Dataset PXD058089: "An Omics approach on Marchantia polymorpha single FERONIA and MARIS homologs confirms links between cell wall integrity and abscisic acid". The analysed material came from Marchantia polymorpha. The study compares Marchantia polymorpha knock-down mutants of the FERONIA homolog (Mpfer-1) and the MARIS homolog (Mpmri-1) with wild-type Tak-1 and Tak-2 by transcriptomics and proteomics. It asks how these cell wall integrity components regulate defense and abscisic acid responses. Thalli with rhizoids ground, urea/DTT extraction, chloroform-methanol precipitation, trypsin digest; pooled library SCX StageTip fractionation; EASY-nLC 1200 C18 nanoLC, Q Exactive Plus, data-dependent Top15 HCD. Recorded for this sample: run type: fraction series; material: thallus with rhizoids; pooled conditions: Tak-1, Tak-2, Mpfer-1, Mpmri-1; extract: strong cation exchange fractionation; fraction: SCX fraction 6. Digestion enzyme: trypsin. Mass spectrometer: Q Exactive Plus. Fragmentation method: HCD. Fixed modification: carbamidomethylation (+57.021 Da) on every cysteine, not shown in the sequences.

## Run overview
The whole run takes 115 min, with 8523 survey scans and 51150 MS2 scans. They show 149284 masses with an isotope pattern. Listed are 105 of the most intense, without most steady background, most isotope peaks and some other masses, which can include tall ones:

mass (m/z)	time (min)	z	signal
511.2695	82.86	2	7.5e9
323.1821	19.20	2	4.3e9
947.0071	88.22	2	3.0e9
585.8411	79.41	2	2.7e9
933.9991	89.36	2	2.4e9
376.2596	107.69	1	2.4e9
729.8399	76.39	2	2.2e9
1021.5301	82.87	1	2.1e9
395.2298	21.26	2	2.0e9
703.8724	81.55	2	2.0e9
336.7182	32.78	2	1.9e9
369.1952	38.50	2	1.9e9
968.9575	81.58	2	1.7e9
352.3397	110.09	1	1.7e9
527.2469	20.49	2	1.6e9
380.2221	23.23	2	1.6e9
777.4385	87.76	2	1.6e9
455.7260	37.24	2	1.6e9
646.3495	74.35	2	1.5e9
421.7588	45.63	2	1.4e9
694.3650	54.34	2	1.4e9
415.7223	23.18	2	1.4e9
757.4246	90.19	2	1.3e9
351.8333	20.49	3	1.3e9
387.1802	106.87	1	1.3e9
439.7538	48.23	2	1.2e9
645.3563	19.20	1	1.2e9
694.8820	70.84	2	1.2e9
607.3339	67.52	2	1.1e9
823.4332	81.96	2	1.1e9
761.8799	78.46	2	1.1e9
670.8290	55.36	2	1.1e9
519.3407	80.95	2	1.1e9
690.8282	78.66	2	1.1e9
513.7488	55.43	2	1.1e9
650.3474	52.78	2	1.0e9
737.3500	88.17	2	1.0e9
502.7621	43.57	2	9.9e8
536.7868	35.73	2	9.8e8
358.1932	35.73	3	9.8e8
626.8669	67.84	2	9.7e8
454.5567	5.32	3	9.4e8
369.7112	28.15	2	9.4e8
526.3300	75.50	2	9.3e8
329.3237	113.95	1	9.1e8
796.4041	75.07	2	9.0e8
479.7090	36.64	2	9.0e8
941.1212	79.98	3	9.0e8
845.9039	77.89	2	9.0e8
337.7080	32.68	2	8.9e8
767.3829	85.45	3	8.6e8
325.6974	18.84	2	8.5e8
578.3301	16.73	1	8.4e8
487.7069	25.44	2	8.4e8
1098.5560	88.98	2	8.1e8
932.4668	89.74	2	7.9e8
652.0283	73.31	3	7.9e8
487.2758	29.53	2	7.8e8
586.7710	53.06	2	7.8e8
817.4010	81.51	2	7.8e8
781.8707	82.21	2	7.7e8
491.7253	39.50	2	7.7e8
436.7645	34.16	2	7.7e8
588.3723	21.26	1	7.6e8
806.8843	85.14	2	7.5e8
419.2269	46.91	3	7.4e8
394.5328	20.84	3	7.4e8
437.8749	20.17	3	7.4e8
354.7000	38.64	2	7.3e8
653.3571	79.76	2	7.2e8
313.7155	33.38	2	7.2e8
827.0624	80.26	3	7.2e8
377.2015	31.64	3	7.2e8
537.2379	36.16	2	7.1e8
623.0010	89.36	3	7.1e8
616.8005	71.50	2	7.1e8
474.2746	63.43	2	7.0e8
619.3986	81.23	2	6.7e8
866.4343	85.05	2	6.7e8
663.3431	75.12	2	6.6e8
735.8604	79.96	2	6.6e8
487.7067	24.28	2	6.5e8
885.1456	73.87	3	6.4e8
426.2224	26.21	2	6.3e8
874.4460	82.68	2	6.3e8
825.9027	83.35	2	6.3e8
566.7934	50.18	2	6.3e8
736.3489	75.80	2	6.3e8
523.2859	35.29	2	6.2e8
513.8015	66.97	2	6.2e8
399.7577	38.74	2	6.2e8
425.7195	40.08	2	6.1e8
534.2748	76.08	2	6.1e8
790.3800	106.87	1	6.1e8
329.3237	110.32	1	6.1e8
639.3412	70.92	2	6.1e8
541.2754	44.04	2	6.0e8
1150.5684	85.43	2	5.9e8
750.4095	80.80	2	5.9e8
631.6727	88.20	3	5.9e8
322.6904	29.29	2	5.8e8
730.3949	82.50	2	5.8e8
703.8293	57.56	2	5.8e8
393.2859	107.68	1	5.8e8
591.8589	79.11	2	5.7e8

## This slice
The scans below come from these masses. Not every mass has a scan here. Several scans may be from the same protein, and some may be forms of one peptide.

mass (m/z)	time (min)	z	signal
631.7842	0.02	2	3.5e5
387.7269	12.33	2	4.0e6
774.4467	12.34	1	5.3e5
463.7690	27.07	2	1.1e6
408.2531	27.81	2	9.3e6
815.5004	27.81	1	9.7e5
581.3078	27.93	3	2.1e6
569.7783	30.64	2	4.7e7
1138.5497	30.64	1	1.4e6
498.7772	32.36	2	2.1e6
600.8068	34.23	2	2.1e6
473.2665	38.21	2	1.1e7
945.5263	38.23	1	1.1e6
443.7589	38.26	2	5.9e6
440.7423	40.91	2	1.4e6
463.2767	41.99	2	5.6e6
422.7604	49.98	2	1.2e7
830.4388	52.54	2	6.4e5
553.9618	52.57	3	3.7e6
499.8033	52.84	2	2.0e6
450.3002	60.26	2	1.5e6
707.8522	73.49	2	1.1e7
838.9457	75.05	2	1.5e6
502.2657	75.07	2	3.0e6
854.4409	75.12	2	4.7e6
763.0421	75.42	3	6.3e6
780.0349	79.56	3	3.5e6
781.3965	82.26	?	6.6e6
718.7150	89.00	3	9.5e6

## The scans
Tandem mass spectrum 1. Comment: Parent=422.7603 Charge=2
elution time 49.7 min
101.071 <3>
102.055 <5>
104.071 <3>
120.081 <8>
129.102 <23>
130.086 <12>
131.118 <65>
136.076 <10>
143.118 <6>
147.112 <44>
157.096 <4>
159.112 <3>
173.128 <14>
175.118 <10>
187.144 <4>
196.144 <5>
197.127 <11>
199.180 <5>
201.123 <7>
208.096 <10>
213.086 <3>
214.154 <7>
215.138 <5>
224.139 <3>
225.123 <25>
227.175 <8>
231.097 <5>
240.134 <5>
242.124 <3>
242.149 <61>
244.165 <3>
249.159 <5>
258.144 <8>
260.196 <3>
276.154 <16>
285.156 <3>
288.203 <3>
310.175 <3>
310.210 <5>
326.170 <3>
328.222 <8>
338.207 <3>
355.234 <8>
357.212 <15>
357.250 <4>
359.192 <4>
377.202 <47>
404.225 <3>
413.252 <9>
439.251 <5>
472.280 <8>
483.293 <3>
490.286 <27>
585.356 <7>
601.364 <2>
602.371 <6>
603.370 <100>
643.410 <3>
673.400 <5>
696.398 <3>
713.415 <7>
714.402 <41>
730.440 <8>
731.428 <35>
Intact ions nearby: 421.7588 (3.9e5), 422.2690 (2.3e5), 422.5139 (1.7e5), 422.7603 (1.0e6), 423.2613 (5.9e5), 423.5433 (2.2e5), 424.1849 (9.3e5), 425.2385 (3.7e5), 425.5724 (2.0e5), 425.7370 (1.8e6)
Best candidate: LQLLTEK, probability 99%
Peak labels:
- y1, 147.112
- y2, 276.154
- y3, 377.202
- y4, 490.286
- y5, 603.370
- y6, 731.428
- b2, 242.149
- b3, 355.234
- y1-H2O, 129.102
- y1-NH3, 130.086
- y2-H2O, 258.144
- y3-H2O, 359.192
- y4-H2O, 472.280
- y5-H2O, 585.356
- y6-H2O, 713.415
- y6-NH3, 714.402
- y6-H2O²⁺, 357.212
- b2-H2O, 224.139
- b2-NH3, 225.123
- b3-NH3, 338.207
- a2, 214.154
- internal LT-CO, 187.144
- internal LT-H2O, 197.127
- internal LL-CO, 199.180
- internal TE-H2O, 213.086
- internal LT, 215.138
- internal LL, 227.175
- internal TE, 231.097
- internal LLT-H2O, 310.210
- internal LLT, 328.222
- immonium Q, 101.071
- immonium E, 102.055

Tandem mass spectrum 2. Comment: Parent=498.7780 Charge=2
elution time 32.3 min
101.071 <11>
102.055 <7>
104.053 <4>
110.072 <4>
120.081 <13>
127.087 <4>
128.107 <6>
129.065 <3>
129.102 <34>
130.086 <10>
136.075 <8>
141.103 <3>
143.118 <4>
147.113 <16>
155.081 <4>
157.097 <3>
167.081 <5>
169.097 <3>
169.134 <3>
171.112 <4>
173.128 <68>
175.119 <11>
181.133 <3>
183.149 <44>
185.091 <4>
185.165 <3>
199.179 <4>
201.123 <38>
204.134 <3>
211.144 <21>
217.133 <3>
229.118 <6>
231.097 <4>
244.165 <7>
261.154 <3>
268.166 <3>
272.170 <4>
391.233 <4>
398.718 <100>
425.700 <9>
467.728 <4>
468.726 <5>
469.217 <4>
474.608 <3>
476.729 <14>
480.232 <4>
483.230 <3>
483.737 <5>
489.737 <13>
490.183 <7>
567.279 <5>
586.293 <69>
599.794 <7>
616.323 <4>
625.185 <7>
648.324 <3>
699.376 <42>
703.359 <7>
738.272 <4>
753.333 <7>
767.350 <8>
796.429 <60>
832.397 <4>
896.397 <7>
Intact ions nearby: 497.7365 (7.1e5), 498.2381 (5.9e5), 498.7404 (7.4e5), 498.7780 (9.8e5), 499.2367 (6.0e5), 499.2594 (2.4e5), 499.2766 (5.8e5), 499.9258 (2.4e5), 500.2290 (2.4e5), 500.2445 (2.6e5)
Best candidate: TVPLGEQPR, probability 98%
Peak labels:
- y1, 175.119
- y2, 272.170
- y5, 586.293
- y6, 699.376
- y7, 796.429
- y7²⁺, 398.718
- b2, 201.123
- a2, 173.128
- internal LG-CO, 143.118
- internal LG, 171.112
- internal PL-CO, 183.149
- internal PL, 211.144
- internal PLG, 268.166
- immonium Q, 101.071
- immonium E, 102.055

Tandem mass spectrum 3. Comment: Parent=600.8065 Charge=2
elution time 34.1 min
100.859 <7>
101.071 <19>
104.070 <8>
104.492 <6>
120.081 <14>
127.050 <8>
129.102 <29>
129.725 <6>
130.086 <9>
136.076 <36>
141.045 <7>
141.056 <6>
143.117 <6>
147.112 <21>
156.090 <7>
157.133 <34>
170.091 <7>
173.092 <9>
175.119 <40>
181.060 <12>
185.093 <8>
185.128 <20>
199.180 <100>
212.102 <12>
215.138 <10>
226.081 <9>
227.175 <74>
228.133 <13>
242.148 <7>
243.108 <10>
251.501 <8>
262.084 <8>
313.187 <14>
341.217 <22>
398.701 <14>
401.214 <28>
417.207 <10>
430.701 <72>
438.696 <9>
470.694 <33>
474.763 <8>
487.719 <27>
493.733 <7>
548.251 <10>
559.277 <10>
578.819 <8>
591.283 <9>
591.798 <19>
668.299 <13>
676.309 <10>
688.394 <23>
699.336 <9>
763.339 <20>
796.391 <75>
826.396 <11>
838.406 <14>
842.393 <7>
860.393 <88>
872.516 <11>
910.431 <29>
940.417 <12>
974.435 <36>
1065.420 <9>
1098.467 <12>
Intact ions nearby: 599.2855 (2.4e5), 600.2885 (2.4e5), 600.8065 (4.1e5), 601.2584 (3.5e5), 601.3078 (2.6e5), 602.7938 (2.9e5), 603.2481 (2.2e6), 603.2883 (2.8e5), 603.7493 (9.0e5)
Best candidate: LLNPSQM(+15.99)PER, probability 99%
Peak labels:
- y1, 175.119
- y3, 401.214
- y4, 548.251
- y5, 676.309
- y6, 763.339
- y7, 860.393
- y7²⁺, 430.701
- y8, 974.435
- y8²⁺, 487.719
- b2, 227.175
- b3, 341.217
- y7-CH4SO, 796.391
- y7-CH4SO²⁺, 398.701
- a2, 199.180
- prec-H2O²⁺, 591.798
- internal PS, 185.093
- internal NP, 212.102
- internal LN, 228.133
- immonium Q, 101.071

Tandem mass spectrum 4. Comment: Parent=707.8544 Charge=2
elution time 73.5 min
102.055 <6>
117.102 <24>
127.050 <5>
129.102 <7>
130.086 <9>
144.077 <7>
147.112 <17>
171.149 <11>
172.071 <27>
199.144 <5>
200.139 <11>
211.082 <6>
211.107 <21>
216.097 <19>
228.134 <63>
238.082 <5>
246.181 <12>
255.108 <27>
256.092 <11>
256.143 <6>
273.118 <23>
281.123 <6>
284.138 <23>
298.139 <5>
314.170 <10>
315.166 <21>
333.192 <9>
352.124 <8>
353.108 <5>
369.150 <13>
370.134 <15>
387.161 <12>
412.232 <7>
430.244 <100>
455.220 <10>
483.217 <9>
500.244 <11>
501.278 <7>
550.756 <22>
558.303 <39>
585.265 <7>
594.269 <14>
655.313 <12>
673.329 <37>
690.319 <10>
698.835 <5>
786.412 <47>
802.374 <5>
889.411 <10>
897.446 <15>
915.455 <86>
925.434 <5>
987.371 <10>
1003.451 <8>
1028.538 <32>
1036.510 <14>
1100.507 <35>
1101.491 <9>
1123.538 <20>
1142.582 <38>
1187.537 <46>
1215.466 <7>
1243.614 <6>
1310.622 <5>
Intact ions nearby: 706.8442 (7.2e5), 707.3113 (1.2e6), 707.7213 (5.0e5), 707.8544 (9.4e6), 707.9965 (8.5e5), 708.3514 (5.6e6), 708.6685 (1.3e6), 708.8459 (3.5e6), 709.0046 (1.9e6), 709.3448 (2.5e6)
Best candidate: NGTNIEIDGAPWK, probability 99%
Peak labels:
- y1, 147.112
- y2, 333.192
- y3, 430.244
- y4, 501.278
- y5, 558.303
- y6, 673.329
- y7, 786.412
- y8, 915.455
- y9, 1028.538
- y10, 1142.582
- b2, 172.071
- b3, 273.118
- b4, 387.161
- b5, 500.244
- y1-H2O, 129.102
- y1-NH3, 130.086
- y3-H2O, 412.232
- y6-H2O, 655.313
- y8-H2O, 897.446
- b3-H2O, 255.108
- b3-NH3, 256.092
- b4-H2O, 369.150
- b4-NH3, 370.134
- b5-NH3, 483.217
- a2, 144.077
- internal NI-CO, 200.139
- internal TN, 216.097
- internal NI, 228.134
- internal PW-CO, 256.143
- internal PW, 284.138
- immonium E, 102.055

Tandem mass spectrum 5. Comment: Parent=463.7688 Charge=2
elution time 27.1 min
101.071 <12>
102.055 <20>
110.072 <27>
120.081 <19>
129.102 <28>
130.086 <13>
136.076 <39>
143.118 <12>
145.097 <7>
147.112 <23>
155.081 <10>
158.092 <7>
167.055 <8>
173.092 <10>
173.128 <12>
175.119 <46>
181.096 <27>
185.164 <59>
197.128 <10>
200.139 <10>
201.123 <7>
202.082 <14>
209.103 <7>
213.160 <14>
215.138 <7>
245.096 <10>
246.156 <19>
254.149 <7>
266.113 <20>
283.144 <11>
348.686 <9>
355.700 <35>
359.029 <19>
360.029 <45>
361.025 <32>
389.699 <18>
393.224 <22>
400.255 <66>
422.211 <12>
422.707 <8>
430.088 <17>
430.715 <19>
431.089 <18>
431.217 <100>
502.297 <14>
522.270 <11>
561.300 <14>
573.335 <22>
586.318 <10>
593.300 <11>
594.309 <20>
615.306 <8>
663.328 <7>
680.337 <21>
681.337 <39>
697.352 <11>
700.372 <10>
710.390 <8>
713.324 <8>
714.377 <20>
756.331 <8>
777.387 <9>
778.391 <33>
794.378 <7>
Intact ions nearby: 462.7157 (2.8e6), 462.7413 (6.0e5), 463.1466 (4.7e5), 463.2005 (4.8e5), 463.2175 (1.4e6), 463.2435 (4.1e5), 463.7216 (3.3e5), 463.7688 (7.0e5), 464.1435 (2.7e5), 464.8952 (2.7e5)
Best candidate: VIQADPGVK, probability 98%
Peak labels:
- y1, 147.112
- y4, 400.255
- y6, 586.318
- y7, 714.377
- b2, 213.160
- y1-H2O, 129.102
- y1-NH3, 130.086
- y7-NH3, 697.352
- y7-H2O²⁺, 348.686
- a2, 185.164
- immonium Q, 101.071
Probably mixed in: M(+15.99)PSAEFAR [z=2] - y1 175.119, b2 245.096, y2 246.156, y3 393.224, y4 522.270, y5 593.300, y6 680.337, y7 777.387

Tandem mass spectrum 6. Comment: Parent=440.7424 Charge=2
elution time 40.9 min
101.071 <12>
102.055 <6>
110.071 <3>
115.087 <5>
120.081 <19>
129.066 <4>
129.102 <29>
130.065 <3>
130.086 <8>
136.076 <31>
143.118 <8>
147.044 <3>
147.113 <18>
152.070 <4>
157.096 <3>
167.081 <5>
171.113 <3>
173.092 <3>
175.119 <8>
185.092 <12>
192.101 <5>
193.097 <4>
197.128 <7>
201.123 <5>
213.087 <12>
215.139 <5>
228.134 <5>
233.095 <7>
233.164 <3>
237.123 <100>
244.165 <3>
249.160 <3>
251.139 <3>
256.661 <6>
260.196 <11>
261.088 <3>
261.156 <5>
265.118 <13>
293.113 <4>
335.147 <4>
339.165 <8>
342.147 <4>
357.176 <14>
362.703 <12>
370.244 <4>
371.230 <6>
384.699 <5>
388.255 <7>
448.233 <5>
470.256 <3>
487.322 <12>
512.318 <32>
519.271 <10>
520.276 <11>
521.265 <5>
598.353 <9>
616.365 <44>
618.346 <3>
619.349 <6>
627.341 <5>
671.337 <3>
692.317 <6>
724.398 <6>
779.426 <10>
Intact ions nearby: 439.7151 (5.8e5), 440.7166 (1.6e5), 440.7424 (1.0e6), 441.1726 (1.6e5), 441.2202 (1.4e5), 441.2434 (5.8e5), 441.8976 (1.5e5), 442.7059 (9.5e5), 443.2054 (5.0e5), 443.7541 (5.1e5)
Best candidate: TYEVQLK, probability 99%
Peak labels:
- y1, 147.113
- y2, 260.196
- y3, 388.255
- y4, 487.322
- y4²⁺, 244.165
- y5, 616.365
- y6, 779.426
- b2, 265.118
- y1-H2O, 129.102
- y1-NH3, 130.086
- y3-H2O, 370.244
- y3-NH3, 371.230
- y5-H2O, 598.353
- a2, 237.123
- internal VQ, 228.134
- internal YE, 293.113
- internal EVQ-H2O, 339.165
- internal EVQ, 357.176
- immonium Q, 101.071
- immonium E, 102.055
- immonium Y, 136.076

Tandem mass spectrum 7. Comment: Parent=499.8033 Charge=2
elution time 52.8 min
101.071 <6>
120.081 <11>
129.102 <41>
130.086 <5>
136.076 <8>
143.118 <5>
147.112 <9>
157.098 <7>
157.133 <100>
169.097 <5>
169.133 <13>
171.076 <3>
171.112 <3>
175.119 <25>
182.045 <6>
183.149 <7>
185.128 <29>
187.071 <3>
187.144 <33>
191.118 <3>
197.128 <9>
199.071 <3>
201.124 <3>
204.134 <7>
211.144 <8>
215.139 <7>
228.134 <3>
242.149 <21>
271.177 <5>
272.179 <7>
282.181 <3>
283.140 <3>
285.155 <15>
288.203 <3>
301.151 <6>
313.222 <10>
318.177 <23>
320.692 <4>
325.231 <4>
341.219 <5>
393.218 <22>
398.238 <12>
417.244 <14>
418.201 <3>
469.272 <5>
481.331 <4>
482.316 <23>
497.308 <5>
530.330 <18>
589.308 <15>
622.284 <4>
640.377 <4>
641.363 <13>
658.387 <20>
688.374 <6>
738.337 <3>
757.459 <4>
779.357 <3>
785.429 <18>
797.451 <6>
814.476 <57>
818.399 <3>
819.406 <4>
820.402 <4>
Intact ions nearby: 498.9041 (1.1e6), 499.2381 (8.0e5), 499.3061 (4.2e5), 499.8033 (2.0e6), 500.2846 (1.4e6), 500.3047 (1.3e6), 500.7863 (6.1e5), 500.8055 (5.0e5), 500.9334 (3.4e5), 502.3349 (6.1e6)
Best candidate: AIGVQLVNGK, probability 99%
Peak labels:
- y1, 147.112
- y2, 204.134
- y3, 318.177
- y4, 417.244
- y5, 530.330
- y6, 658.387
- y7, 757.459
- y8, 814.476
- b2, 185.128
- b3, 242.149
- b4, 341.219
- b5, 469.272
- y1-H2O, 129.102
- y1-NH3, 130.086
- y3-NH3, 301.151
- y6-NH3, 641.363
- y8-NH3, 797.451
- a2, 157.133
- a4, 313.222
- internal IG-CO, 143.118
- internal GV, 157.098
- internal IG, 171.112
- internal VQ, 228.134
- internal GVQ, 285.155
- internal IGVQ, 398.238
- immonium Q, 101.071

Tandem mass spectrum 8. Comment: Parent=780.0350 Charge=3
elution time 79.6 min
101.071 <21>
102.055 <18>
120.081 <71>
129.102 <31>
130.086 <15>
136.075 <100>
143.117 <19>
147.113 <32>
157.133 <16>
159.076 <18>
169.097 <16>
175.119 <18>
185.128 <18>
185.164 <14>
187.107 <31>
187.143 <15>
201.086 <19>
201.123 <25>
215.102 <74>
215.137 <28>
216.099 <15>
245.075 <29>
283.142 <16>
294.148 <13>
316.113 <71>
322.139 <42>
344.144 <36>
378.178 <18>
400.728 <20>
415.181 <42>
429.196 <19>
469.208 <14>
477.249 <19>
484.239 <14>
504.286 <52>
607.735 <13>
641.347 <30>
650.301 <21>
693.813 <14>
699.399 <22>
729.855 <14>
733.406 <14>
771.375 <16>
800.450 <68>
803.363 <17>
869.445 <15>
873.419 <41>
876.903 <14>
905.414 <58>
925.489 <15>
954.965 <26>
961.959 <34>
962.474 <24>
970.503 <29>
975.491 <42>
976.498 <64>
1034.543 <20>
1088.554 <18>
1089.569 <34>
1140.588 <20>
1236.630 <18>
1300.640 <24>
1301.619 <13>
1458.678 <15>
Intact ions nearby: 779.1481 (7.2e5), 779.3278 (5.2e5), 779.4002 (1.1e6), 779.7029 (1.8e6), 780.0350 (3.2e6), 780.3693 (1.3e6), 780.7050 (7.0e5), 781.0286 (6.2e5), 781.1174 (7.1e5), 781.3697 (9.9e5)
Best candidate: EVNHM(+15.99)CPFNSASFPDSLAIGK selected as M+1, probability 40% or DEAADVAETSAVVEDLTEKAM(+15.99)K, probability 15%
Peak labels (first sequence):
- y1, 147.113
- y8, 800.450
- y8²⁺, 400.728
- y10, 1034.543
- y1-H2O, 129.102
- y1-NH3, 130.086
- y2-NH3, 187.107
- y11-NH3, 1088.554
- b10-H2O²⁺, 607.735
- a1, 102.055
- a2, 201.123
- immonium F, 120.081

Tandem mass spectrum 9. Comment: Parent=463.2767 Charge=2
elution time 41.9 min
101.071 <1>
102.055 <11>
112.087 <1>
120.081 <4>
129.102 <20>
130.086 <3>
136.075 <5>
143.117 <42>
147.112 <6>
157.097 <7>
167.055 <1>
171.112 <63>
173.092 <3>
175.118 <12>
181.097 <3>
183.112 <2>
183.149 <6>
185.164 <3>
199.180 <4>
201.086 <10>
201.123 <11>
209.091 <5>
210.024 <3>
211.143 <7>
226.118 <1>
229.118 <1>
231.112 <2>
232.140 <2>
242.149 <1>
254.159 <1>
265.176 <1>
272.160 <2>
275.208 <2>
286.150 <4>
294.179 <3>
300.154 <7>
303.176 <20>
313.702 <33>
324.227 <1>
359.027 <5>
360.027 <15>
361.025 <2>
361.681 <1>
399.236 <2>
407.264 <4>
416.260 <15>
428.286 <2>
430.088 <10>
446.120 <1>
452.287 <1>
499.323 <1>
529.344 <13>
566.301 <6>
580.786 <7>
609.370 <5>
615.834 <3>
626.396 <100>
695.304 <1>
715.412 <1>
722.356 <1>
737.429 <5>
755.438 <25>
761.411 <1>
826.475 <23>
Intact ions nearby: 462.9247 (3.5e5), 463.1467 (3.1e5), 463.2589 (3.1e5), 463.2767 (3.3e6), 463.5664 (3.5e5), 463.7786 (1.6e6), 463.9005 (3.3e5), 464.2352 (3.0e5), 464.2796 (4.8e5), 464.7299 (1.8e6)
Best candidate: VAEPLIQR, probability 99%
Peak labels:
- y1, 175.118
- y2, 303.176
- y3, 416.260
- y4, 529.344
- y4²⁺, 265.176
- y5, 626.396
- y5²⁺, 313.702
- y6, 755.438
- y7, 826.475
- b2, 171.112
- b3, 300.154
- y2-NH3, 286.150
- y3-NH3, 399.236
- y5-NH3, 609.370
- y6-H2O, 737.429
- a2, 143.117
- a3, 272.160
- internal AE-CO, 173.092
- internal PL-CO, 183.149
- internal AE, 201.086
- internal PL, 211.143
- internal IQ, 242.149
- internal PLI, 324.227
- internal PLIQ, 452.287
- immonium Q, 101.071
- immonium E, 102.055
- immonium R-NH3, 112.087

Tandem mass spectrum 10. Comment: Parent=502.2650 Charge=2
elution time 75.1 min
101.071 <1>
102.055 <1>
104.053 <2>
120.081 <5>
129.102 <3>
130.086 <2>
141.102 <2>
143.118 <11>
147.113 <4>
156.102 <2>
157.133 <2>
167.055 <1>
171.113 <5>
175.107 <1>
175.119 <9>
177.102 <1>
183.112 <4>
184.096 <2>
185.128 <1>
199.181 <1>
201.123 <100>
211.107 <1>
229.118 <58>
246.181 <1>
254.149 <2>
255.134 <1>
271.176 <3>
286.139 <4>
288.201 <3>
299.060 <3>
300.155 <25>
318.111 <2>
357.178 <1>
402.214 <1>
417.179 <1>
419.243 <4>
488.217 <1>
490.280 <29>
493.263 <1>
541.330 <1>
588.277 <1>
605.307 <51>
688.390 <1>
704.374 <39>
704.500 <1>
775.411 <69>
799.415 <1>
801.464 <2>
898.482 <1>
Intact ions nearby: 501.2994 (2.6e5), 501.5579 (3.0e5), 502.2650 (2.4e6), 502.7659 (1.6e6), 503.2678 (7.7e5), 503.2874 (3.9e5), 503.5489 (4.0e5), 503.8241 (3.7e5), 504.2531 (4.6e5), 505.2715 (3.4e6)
Best candidate: DLAVDAMIR, probability 99%
Peak labels:
- y1, 175.119
- y2, 288.201
- y3, 419.243
- y4, 490.280
- y5, 605.307
- y6, 704.374
- y7, 775.411
- b2, 229.118
- b3, 300.155
- y2-NH3, 271.176
- y3-NH3, 402.214
- y5-NH3, 588.277
- b2-H2O, 211.107
- a2, 201.123
- prec-H2O²⁺, 493.263
- internal AV-CO, 143.118
- internal LA-CO, 157.133
- internal AV, 171.113
- internal LA, 185.128
- internal AVD, 286.139
- internal DAM, 318.111
- internal AVDA, 357.178
- internal VDAM, 417.179
- immonium M, 104.053

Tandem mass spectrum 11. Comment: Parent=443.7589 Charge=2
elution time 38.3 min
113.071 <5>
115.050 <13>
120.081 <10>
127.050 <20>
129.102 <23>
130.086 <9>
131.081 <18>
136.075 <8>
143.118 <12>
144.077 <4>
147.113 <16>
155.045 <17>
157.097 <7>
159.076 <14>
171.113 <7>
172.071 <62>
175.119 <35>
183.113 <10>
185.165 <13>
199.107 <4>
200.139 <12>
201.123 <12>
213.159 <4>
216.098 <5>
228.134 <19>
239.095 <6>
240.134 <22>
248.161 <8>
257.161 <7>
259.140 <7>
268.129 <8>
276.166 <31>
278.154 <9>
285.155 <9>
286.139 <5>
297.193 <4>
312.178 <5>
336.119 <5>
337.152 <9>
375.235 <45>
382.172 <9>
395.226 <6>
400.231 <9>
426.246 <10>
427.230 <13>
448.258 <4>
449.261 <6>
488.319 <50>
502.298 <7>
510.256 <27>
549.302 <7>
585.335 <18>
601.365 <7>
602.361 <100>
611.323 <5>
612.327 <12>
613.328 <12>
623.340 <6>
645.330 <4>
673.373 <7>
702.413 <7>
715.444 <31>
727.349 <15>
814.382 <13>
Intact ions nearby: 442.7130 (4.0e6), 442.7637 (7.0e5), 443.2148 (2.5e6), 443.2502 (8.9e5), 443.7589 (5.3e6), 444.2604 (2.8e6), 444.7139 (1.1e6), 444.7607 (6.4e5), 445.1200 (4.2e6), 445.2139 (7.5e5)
Best candidate: GNINLVTR, probability 99%
Peak labels:
- y1, 175.119
- y2, 276.166
- y3, 375.235
- y4, 488.319
- y5, 602.361
- y6, 715.444
- b2, 172.071
- b3, 285.155
- y2-NH3, 259.140
- y5-NH3, 585.335
- b2-NH3, 155.045
- b3-NH3, 268.129
- b4-NH3, 382.172
- a2, 144.077
- a3, 257.161
- internal VT-H2O, 183.113
- internal LV-CO, 185.165
- internal NI-CO, 200.139
- internal VT, 201.123
- internal LV, 213.159
- internal NI, 228.134

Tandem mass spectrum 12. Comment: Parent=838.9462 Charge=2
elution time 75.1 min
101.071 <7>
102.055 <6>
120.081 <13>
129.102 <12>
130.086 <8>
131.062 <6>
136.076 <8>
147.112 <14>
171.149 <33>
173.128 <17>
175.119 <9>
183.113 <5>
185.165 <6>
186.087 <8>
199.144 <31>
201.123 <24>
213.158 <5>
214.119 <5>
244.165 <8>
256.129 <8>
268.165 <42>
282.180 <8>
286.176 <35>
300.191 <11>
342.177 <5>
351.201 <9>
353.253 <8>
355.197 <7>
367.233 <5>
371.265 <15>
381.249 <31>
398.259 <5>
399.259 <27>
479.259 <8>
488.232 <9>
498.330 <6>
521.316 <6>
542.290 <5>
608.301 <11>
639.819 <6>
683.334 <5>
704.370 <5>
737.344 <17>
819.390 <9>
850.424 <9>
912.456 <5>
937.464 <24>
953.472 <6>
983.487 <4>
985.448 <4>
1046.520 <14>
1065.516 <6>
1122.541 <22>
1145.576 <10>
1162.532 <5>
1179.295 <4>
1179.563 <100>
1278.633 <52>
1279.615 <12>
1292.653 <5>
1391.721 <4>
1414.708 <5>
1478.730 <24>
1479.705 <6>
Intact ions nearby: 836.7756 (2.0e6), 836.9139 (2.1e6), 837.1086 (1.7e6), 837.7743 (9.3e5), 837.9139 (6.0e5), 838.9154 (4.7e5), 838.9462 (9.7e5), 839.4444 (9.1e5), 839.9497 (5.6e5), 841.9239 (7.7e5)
Best candidate: VVSIVGGQSIEEQGFK, probability 99%
Peak labels:
- y1, 147.112
- y3, 351.201
- y4, 479.259
- y5, 608.301
- y6, 737.344
- y7, 850.424
- y8, 937.464
- y9, 1065.516
- y10, 1122.541
- y11, 1179.563
- y12, 1278.633
- y12²⁺, 639.819
- y13, 1391.721
- y14, 1478.730
- b2, 199.144
- b3, 286.176
- b4, 399.259
- b5, 498.330
- y1-H2O, 129.102
- y1-NH3, 130.086
- y11-NH3, 1162.532
- b3-H2O, 268.165
- b4-H2O, 381.249
- a2, 171.149
- a4, 371.265
- internal SI-CO, 173.128
- internal SI-H2O, 183.113
- internal IV-CO, 185.165
- internal GQ, 186.087
- internal SI, 201.123
- internal IV, 213.158
- internal VSI-H2O, 282.180
- internal VSI, 300.191
- internal VGGQ, 342.177
- immonium Q, 101.071
- immonium E, 102.055
- immonium F, 120.081
Probably mixed in: AAAGNFVNLDSSLGGQR [z=2] - y1 175.119, b3 214.119, y7 704.370, y8 819.390, y10 1046.520, y12 1292.653

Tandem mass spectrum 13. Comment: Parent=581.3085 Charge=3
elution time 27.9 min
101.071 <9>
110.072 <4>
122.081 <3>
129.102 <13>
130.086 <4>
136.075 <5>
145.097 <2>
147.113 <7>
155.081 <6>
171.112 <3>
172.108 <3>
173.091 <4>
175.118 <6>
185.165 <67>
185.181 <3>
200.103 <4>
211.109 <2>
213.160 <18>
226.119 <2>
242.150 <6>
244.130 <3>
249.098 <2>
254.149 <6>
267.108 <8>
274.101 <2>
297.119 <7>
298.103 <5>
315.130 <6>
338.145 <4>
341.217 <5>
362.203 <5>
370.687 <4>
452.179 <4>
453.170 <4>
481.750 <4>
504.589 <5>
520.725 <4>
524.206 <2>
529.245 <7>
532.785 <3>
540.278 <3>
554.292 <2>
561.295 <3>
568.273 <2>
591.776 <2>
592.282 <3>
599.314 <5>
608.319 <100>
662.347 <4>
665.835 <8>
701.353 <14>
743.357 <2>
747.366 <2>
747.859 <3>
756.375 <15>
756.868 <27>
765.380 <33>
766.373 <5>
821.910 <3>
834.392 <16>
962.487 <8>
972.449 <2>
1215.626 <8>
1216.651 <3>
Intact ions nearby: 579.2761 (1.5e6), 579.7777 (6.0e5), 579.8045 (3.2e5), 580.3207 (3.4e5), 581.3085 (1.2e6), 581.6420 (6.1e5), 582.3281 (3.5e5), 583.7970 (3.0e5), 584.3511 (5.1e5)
Relative to scan 5, the neutral mass is about 815.38 Da heavier. Recurring here: scan 5's b2 and y1. Moved by the same mass: scan 5's y4 to 1215.626 (y13 here).
Best candidate: VIQADPGVKGDTAQGGTK, probability 99%
Peak labels:
- y1, 147.113
- y4, 362.203
- y6, 561.295
- y7, 662.347
- y9, 834.392
- y10, 962.487
- y10²⁺, 481.750
- y13, 1215.626
- y13²⁺, 608.319
- y14²⁺, 665.835
- y15²⁺, 701.353
- y16²⁺, 765.380
- b2, 213.160
- b3, 341.217
- y1-H2O, 129.102
- y1-NH3, 130.086
- y4-NH3²⁺, 173.091
- y13-H2O²⁺, 599.314
- y16-H2O²⁺, 756.375
- y16-NH3²⁺, 756.868
- a2, 185.165
- internal PG, 155.081
- internal QA-CO, 172.108
- internal QA, 200.103
- internal IQ, 242.150
- internal PGV, 254.149
- internal GDT, 274.101
- internal QAD, 315.130
- internal PGVKGD, 554.292
- immonium Q, 101.071

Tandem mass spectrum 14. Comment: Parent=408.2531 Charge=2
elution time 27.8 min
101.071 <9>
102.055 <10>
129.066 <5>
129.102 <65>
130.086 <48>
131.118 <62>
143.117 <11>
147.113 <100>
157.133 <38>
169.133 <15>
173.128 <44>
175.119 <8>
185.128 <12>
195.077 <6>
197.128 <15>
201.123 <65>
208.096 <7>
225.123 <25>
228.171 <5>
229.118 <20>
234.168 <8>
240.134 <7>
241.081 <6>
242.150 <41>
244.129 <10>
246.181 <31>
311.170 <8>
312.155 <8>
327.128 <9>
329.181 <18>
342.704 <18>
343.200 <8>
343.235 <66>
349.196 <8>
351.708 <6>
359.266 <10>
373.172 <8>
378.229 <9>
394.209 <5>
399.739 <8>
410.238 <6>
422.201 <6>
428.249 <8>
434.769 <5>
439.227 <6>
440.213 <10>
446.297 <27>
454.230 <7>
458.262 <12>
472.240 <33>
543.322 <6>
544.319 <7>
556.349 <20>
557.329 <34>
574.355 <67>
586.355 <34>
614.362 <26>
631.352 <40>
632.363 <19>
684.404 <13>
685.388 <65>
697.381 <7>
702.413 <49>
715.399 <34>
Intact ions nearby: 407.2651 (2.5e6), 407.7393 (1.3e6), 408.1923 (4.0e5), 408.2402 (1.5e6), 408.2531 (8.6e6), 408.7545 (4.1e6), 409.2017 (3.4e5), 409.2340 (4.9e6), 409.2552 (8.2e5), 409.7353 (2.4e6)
Best candidate: LQQSLVK, probability 99%
Peak labels:
- y1, 147.113
- y2, 246.181
- y3, 359.266
- y4, 446.297
- y5, 574.355
- y6, 702.413
- y6²⁺, 351.708
- b2, 242.150
- y1-H2O, 129.102
- y1-NH3, 130.086
- y2-H2O, 228.171
- y5-H2O, 556.349
- y5-NH3, 557.329
- y6-H2O, 684.404
- y6-NH3, 685.388
- y6-H2O²⁺, 342.704
- y6-NH3²⁺, 343.200
- b2-NH3, 225.123
- b4-H2O, 439.227
- b4-NH3, 440.213
- prec-NH3²⁺, 399.739
- internal SL-CO, 173.128
- internal SL, 201.123
- internal QSL-H2O, 311.170
- internal QSL, 329.181
- internal QSLV, 428.249
- immonium Q, 101.071

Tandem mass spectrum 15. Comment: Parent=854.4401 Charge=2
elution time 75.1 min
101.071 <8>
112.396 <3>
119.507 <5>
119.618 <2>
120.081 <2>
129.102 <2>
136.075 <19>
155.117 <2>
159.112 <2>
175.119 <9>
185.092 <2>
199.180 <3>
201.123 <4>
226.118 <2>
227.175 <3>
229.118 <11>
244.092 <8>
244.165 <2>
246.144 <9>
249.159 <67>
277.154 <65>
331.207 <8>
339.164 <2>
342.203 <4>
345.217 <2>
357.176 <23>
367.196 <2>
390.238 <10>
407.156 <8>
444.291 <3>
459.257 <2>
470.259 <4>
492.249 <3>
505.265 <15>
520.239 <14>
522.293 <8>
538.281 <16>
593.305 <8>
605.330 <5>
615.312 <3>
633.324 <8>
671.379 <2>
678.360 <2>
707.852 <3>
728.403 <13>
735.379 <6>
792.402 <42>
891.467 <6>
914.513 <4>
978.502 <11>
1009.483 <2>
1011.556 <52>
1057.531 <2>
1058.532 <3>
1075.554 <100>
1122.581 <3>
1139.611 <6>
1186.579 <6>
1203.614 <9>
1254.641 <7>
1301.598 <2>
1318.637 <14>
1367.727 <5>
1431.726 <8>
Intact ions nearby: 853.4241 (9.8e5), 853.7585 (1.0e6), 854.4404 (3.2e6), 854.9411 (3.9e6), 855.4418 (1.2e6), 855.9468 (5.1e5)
Best candidate: YILDQPSVGGSM(+15.99)IGVR, probability 99%
Peak labels:
- y1, 175.119
- y3, 331.207
- y4, 444.291
- y6, 678.360
- y7, 735.379
- y8, 792.402
- y9, 891.467
- y10, 978.502
- y11, 1075.554
- y11²⁺, 538.281
- y12, 1203.614
- y13, 1318.637
- y14, 1431.726
- b2, 277.154
- b3, 390.238
- b4, 505.265
- b5, 633.324
- y7-CH4SO, 671.379
- y8-CH4SO, 728.403
- y11-CH4SO, 1011.556
- y11-NH3, 1058.532
- y12-CH4SO, 1139.611
- y12-NH3, 1186.579
- y12-H2O²⁺, 593.305
- y13-CH4SO, 1254.641
- y14-CH4SO, 1367.727
- y14-NH3²⁺, 707.852
- b5-H2O, 615.312
- a2, 249.159
- a5, 605.330
- internal PS, 185.092
- internal IL-CO, 199.180
- internal LD-CO, 201.123
- internal QP, 226.118
- internal IL, 227.175
- internal LD, 229.118
- internal DQ, 244.092
- internal ILD, 342.203
- internal LDQ, 357.176
- internal ILDQ, 470.259
- immonium Q, 101.071
- immonium Y, 136.075

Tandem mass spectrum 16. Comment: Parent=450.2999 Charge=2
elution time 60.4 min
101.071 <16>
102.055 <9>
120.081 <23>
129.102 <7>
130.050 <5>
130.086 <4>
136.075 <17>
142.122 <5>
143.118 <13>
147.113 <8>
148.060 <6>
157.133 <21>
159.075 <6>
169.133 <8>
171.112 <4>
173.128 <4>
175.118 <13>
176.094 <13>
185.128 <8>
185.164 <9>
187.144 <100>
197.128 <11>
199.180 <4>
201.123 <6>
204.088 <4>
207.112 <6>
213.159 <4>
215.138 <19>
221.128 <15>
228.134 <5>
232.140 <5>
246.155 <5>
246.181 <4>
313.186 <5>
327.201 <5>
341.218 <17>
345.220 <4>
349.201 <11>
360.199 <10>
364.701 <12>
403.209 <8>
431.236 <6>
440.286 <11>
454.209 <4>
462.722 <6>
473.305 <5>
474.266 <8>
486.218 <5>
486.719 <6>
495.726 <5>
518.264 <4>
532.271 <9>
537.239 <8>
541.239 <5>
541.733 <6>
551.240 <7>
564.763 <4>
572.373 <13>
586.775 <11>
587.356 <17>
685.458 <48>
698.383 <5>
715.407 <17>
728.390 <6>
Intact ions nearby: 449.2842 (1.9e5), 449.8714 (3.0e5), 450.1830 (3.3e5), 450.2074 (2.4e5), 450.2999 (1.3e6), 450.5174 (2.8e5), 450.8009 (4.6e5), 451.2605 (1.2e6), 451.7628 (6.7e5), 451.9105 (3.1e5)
Best candidate: TILVQVVK, probability 98%
Peak labels:
- y1, 147.113
- y2, 246.181
- y4, 473.305
- y5, 572.373
- y6, 685.458
- b2, 215.138
- y1-H2O, 129.102
- y1-NH3, 130.086
- b2-H2O, 197.128
- a2, 187.144
- internal VQV, 327.201
- internal LVQ, 341.218
- internal LVQV, 440.286
- immonium Q, 101.071
Probably mixed in: ALQIELGR [z=2] - y1 175.118, b2 185.128, y2 232.140, b3 313.186, y3 345.220, y4 474.266, y6 715.407

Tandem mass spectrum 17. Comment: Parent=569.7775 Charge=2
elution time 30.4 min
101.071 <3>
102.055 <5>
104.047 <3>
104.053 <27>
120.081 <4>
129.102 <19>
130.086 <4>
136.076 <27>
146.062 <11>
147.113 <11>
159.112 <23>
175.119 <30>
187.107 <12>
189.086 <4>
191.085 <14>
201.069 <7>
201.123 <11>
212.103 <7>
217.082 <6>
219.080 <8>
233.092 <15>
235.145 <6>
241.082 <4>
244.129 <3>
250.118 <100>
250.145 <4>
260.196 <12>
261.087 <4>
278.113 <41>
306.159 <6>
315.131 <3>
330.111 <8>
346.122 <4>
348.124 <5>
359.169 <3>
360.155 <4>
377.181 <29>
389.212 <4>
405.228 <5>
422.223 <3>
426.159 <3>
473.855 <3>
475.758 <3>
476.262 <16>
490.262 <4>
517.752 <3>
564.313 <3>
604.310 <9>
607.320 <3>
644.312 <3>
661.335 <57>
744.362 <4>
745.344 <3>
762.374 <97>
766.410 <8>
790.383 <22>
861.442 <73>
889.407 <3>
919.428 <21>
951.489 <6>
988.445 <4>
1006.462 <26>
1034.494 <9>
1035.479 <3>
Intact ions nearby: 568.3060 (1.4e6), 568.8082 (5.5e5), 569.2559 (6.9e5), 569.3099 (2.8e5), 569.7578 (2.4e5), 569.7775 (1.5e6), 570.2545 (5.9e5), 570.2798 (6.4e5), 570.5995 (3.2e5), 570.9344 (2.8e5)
Best candidate: NYVTGNTVDR, probability 99%
Peak labels:
- y1, 175.119
- y3, 389.212
- y4, 490.262
- y5, 604.310
- y7, 762.374
- y8, 861.442
- b2, 278.113
- b3, 377.181
- y7-H2O, 744.362
- y7-NH3, 745.344
- y8-H2O²⁺, 422.223
- b2-NH3, 261.087
- b3-H2O, 359.169
- b3-NH3, 360.155
- a2, 250.118
- internal VT, 201.123
- immonium Y, 136.076

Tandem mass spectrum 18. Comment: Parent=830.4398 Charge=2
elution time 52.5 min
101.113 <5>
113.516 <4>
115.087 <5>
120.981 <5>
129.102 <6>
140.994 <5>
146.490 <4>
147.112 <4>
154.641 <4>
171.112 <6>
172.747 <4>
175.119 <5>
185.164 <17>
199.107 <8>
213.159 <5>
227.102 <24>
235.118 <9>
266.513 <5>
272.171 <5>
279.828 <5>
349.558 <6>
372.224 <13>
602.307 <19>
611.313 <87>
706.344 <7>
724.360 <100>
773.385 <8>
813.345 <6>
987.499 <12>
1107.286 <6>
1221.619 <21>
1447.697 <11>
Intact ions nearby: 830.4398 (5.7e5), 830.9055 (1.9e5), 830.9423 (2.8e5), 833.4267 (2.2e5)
Best candidate: LVPEPHSVDLSNPQK, probability 90%
Peak labels:
- y1, 147.112
- y3, 372.224
- y9, 987.499
- y11, 1221.619
- y11²⁺, 611.313
- y13, 1447.697
- y13²⁺, 724.360
- b2, 213.159
- y1-H2O, 129.102
- y11-H2O²⁺, 602.307
- a2, 185.164
- internal PE-CO, 199.107
- internal PE, 227.102
- internal PH, 235.118

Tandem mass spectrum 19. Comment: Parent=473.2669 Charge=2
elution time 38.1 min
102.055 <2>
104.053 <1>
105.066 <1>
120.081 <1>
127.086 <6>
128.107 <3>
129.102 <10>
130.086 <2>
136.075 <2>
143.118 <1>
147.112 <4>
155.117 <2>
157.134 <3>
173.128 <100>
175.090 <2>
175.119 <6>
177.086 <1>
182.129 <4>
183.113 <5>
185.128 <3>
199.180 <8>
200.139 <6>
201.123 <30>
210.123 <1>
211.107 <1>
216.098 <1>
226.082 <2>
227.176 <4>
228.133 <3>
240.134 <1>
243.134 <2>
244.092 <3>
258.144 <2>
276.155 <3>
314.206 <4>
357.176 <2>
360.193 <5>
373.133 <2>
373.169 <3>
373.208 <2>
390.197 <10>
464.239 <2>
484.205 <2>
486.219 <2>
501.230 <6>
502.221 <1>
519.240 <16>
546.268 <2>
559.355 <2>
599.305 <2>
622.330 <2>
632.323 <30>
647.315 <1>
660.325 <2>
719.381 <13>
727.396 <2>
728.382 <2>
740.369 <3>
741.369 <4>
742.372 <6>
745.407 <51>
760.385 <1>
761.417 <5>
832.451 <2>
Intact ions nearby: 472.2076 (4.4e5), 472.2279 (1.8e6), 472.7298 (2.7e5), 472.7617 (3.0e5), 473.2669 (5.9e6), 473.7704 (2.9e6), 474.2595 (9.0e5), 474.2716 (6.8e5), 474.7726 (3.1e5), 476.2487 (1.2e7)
Best candidate: SIILENEK, probability 99%
Peak labels:
- y1, 147.112
- y2, 276.155
- y3, 390.197
- y4, 519.240
- y5, 632.323
- y6, 745.407
- y6²⁺, 373.208
- b2, 201.123
- b3, 314.206
- y1-H2O, 129.102
- y1-NH3, 130.086
- y2-H2O, 258.144
- y3-NH3, 373.169
- y4-H2O, 501.230
- y6-H2O, 727.396
- y6-NH3, 728.382
- b2-H2O, 183.113
- a2, 173.128
- internal II-CO, 199.180
- internal EN-CO, 216.098
- internal EN-H2O, 226.082
- internal II, 227.176
- internal LE, 243.134
- internal EN, 244.092
- internal LEN, 357.176
- internal ENE, 373.133
- internal LENE, 486.219
- immonium E, 102.055

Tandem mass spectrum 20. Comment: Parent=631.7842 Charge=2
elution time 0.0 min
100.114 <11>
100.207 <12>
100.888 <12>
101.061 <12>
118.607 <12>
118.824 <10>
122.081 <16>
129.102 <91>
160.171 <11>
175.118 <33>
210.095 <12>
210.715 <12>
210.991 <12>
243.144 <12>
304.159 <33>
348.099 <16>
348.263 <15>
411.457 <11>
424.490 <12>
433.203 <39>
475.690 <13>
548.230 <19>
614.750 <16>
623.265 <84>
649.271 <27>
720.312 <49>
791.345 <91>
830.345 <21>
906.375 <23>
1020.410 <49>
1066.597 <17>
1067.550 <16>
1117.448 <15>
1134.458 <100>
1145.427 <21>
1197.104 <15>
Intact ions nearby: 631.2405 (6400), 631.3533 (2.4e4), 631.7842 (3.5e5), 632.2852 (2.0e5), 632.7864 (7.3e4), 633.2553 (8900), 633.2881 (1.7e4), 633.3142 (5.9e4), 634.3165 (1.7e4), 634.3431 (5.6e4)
Best candidate: KNNDAATDEER, probability 99%
Peak labels:
- y1, 175.118
- y2, 304.159
- y3, 433.203
- y4, 548.230
- y5, 649.271
- y6, 720.312
- y7, 791.345
- y8, 906.375
- y9, 1020.410
- y10, 1134.458
- b2, 243.144
- prec-NH3²⁺, 623.265

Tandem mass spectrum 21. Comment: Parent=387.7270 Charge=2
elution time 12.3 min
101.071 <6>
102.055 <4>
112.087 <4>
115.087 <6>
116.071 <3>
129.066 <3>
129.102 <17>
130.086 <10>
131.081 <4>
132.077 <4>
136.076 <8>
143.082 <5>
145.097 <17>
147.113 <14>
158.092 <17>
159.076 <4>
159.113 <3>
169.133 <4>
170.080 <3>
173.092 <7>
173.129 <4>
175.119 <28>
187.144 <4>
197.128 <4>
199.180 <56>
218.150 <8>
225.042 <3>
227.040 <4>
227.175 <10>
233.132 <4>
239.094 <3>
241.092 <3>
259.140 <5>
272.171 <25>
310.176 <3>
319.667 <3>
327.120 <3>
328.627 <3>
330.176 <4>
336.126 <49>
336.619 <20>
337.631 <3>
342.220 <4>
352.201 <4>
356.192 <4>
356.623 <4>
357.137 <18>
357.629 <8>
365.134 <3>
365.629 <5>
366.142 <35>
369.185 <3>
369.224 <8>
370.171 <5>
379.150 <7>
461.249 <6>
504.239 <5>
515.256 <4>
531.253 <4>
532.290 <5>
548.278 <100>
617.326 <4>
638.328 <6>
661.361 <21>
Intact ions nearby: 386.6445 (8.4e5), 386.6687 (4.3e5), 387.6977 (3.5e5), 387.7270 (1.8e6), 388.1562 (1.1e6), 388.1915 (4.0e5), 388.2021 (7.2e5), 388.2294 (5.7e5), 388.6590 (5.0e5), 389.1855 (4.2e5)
Best candidate: IISNATR, probability 95%
Peak labels:
- y1, 175.119
- y4, 461.249
- y5, 548.278
- y6, 661.361
- b2, 227.175
- y1-NH3, 158.092
- y2-NH3, 259.140
- y3-NH3, 330.176
- y5-NH3, 531.253
- a2, 199.180
- immonium R-NH3, 112.087

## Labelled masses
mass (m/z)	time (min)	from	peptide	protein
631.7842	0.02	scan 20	KNNDAATDEER	DNA damage-binding protein 1 (A0A176VZA6)
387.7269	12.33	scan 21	IISNATR	prolycopene isomerase (A0AAF6BLT6)
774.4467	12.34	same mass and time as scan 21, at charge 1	IISNATR	prolycopene isomerase (A0AAF6BLT6)
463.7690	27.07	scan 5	VIQADPGVK	Elongation factor P (A0A176VM00)
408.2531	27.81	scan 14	LQQSLVK	DNA damage-binding protein 1 (A0A176VZA6)
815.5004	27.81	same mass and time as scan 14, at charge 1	LQQSLVK	DNA damage-binding protein 1 (A0A176VZA6)
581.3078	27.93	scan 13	VIQADPGVKGDTAQGGTK	Elongation factor P (A0A176VM00)
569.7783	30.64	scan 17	NYVTGNTVDR	Elongation factor P (A0A176VM00)
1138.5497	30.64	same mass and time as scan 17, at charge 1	NYVTGNTVDR	Elongation factor P (A0A176VM00)
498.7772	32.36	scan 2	TVPLGEQPR	DNA damage-binding protein 1 (A0A176VZA6)
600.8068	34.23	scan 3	LLNPSQM(+15.99)PER	prolycopene isomerase (A0AAF6BLT6)
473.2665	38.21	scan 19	SIILENEK	prolycopene isomerase (A0AAF6BLT6)
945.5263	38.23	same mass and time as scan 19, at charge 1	SIILENEK	prolycopene isomerase (A0AAF6BLT6)
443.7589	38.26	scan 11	GNINLVTR	prolycopene isomerase (A0AAF6BLT6)
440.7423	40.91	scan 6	TYEVQLK	DNA damage-binding protein 1 (A0A176VZA6)
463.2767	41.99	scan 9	VAEPLIQR	THUMP domain-containing protein (A0A176VUW6)
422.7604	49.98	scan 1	LQLLTEK	DNA damage-binding protein 1 (A0A176VZA6)
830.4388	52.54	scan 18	LVPEPHSVDLSNPQK	THUMP domain-containing protein (A0A176VUW6)
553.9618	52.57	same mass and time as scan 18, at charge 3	LVPEPHSVDLSNPQK	THUMP domain-containing protein (A0A176VUW6)
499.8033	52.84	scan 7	AIGVQLVNGK	prolycopene isomerase (A0AAF6BLT6)
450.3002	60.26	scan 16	TILVQVVK	THUMP domain-containing protein (A0A176VUW6)
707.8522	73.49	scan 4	NGTNIEIDGAPWK	Elongation factor P (A0A176VM00)
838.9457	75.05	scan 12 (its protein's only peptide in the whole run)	VVSIVGGQSIEEQGFK	DEAD-box ATP-dependent RNA helicase 21 (A0A176W1J4) (rests on one peptide)
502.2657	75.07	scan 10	DLAVDAMIR	NADP-dependent oxidoreductase domain-containing protein (A0AAF6BVT6)
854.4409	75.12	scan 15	YILDQPSVGGSM(+15.99)IGVR	NADP-dependent oxidoreductase domain-containing protein (A0AAF6BVT6)
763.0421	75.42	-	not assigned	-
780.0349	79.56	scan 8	EVNHM(+15.99)CPFNSASFPDSLAIGK selected as M+1 (only a guess)	DNA damage-binding protein 1 (A0A176VZA6), if the peptide is right
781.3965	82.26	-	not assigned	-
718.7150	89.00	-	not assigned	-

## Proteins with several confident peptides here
- Scans 1, 2, 6, 14 and 20: 5 peptides of DNA damage-binding protein 1 (AXG93_2227s1070, A0A176VZA6). These scans cover residues 140-146, 656-664, 763-769, 888-898 and 962-968 of its 1251 residues. Scan 8 may belong here too.
- Scans 3, 7, 11, 19 and 21: 5 peptides of prolycopene isomerase (Mp_5g24430, A0AAF6BLT6). These scans cover residues 157-164, 348-365, 372-378 and 385-394 of its 612 residues.
- Scans 4, 5, 13 and 17: 4 peptides of Elongation factor P (AXG93_3158s1010, A0A176VM00). These scans cover residues 61-73, 95-104 and 185-202 of its 237 residues.
- Scans 9, 16 and 18: 3 peptides of THUMP domain-containing protein (AXG93_2752s2300, A0A176VUW6). These scans cover residues 279-286 and 339-361 of its 397 residues.
- Scans 10 and 15: 2 peptides of NADP-dependent oxidoreductase domain-containing protein (Mp_7g03590, A0AAF6BVT6). These scans cover residues 90-98 and 331-346 of its 395 residues.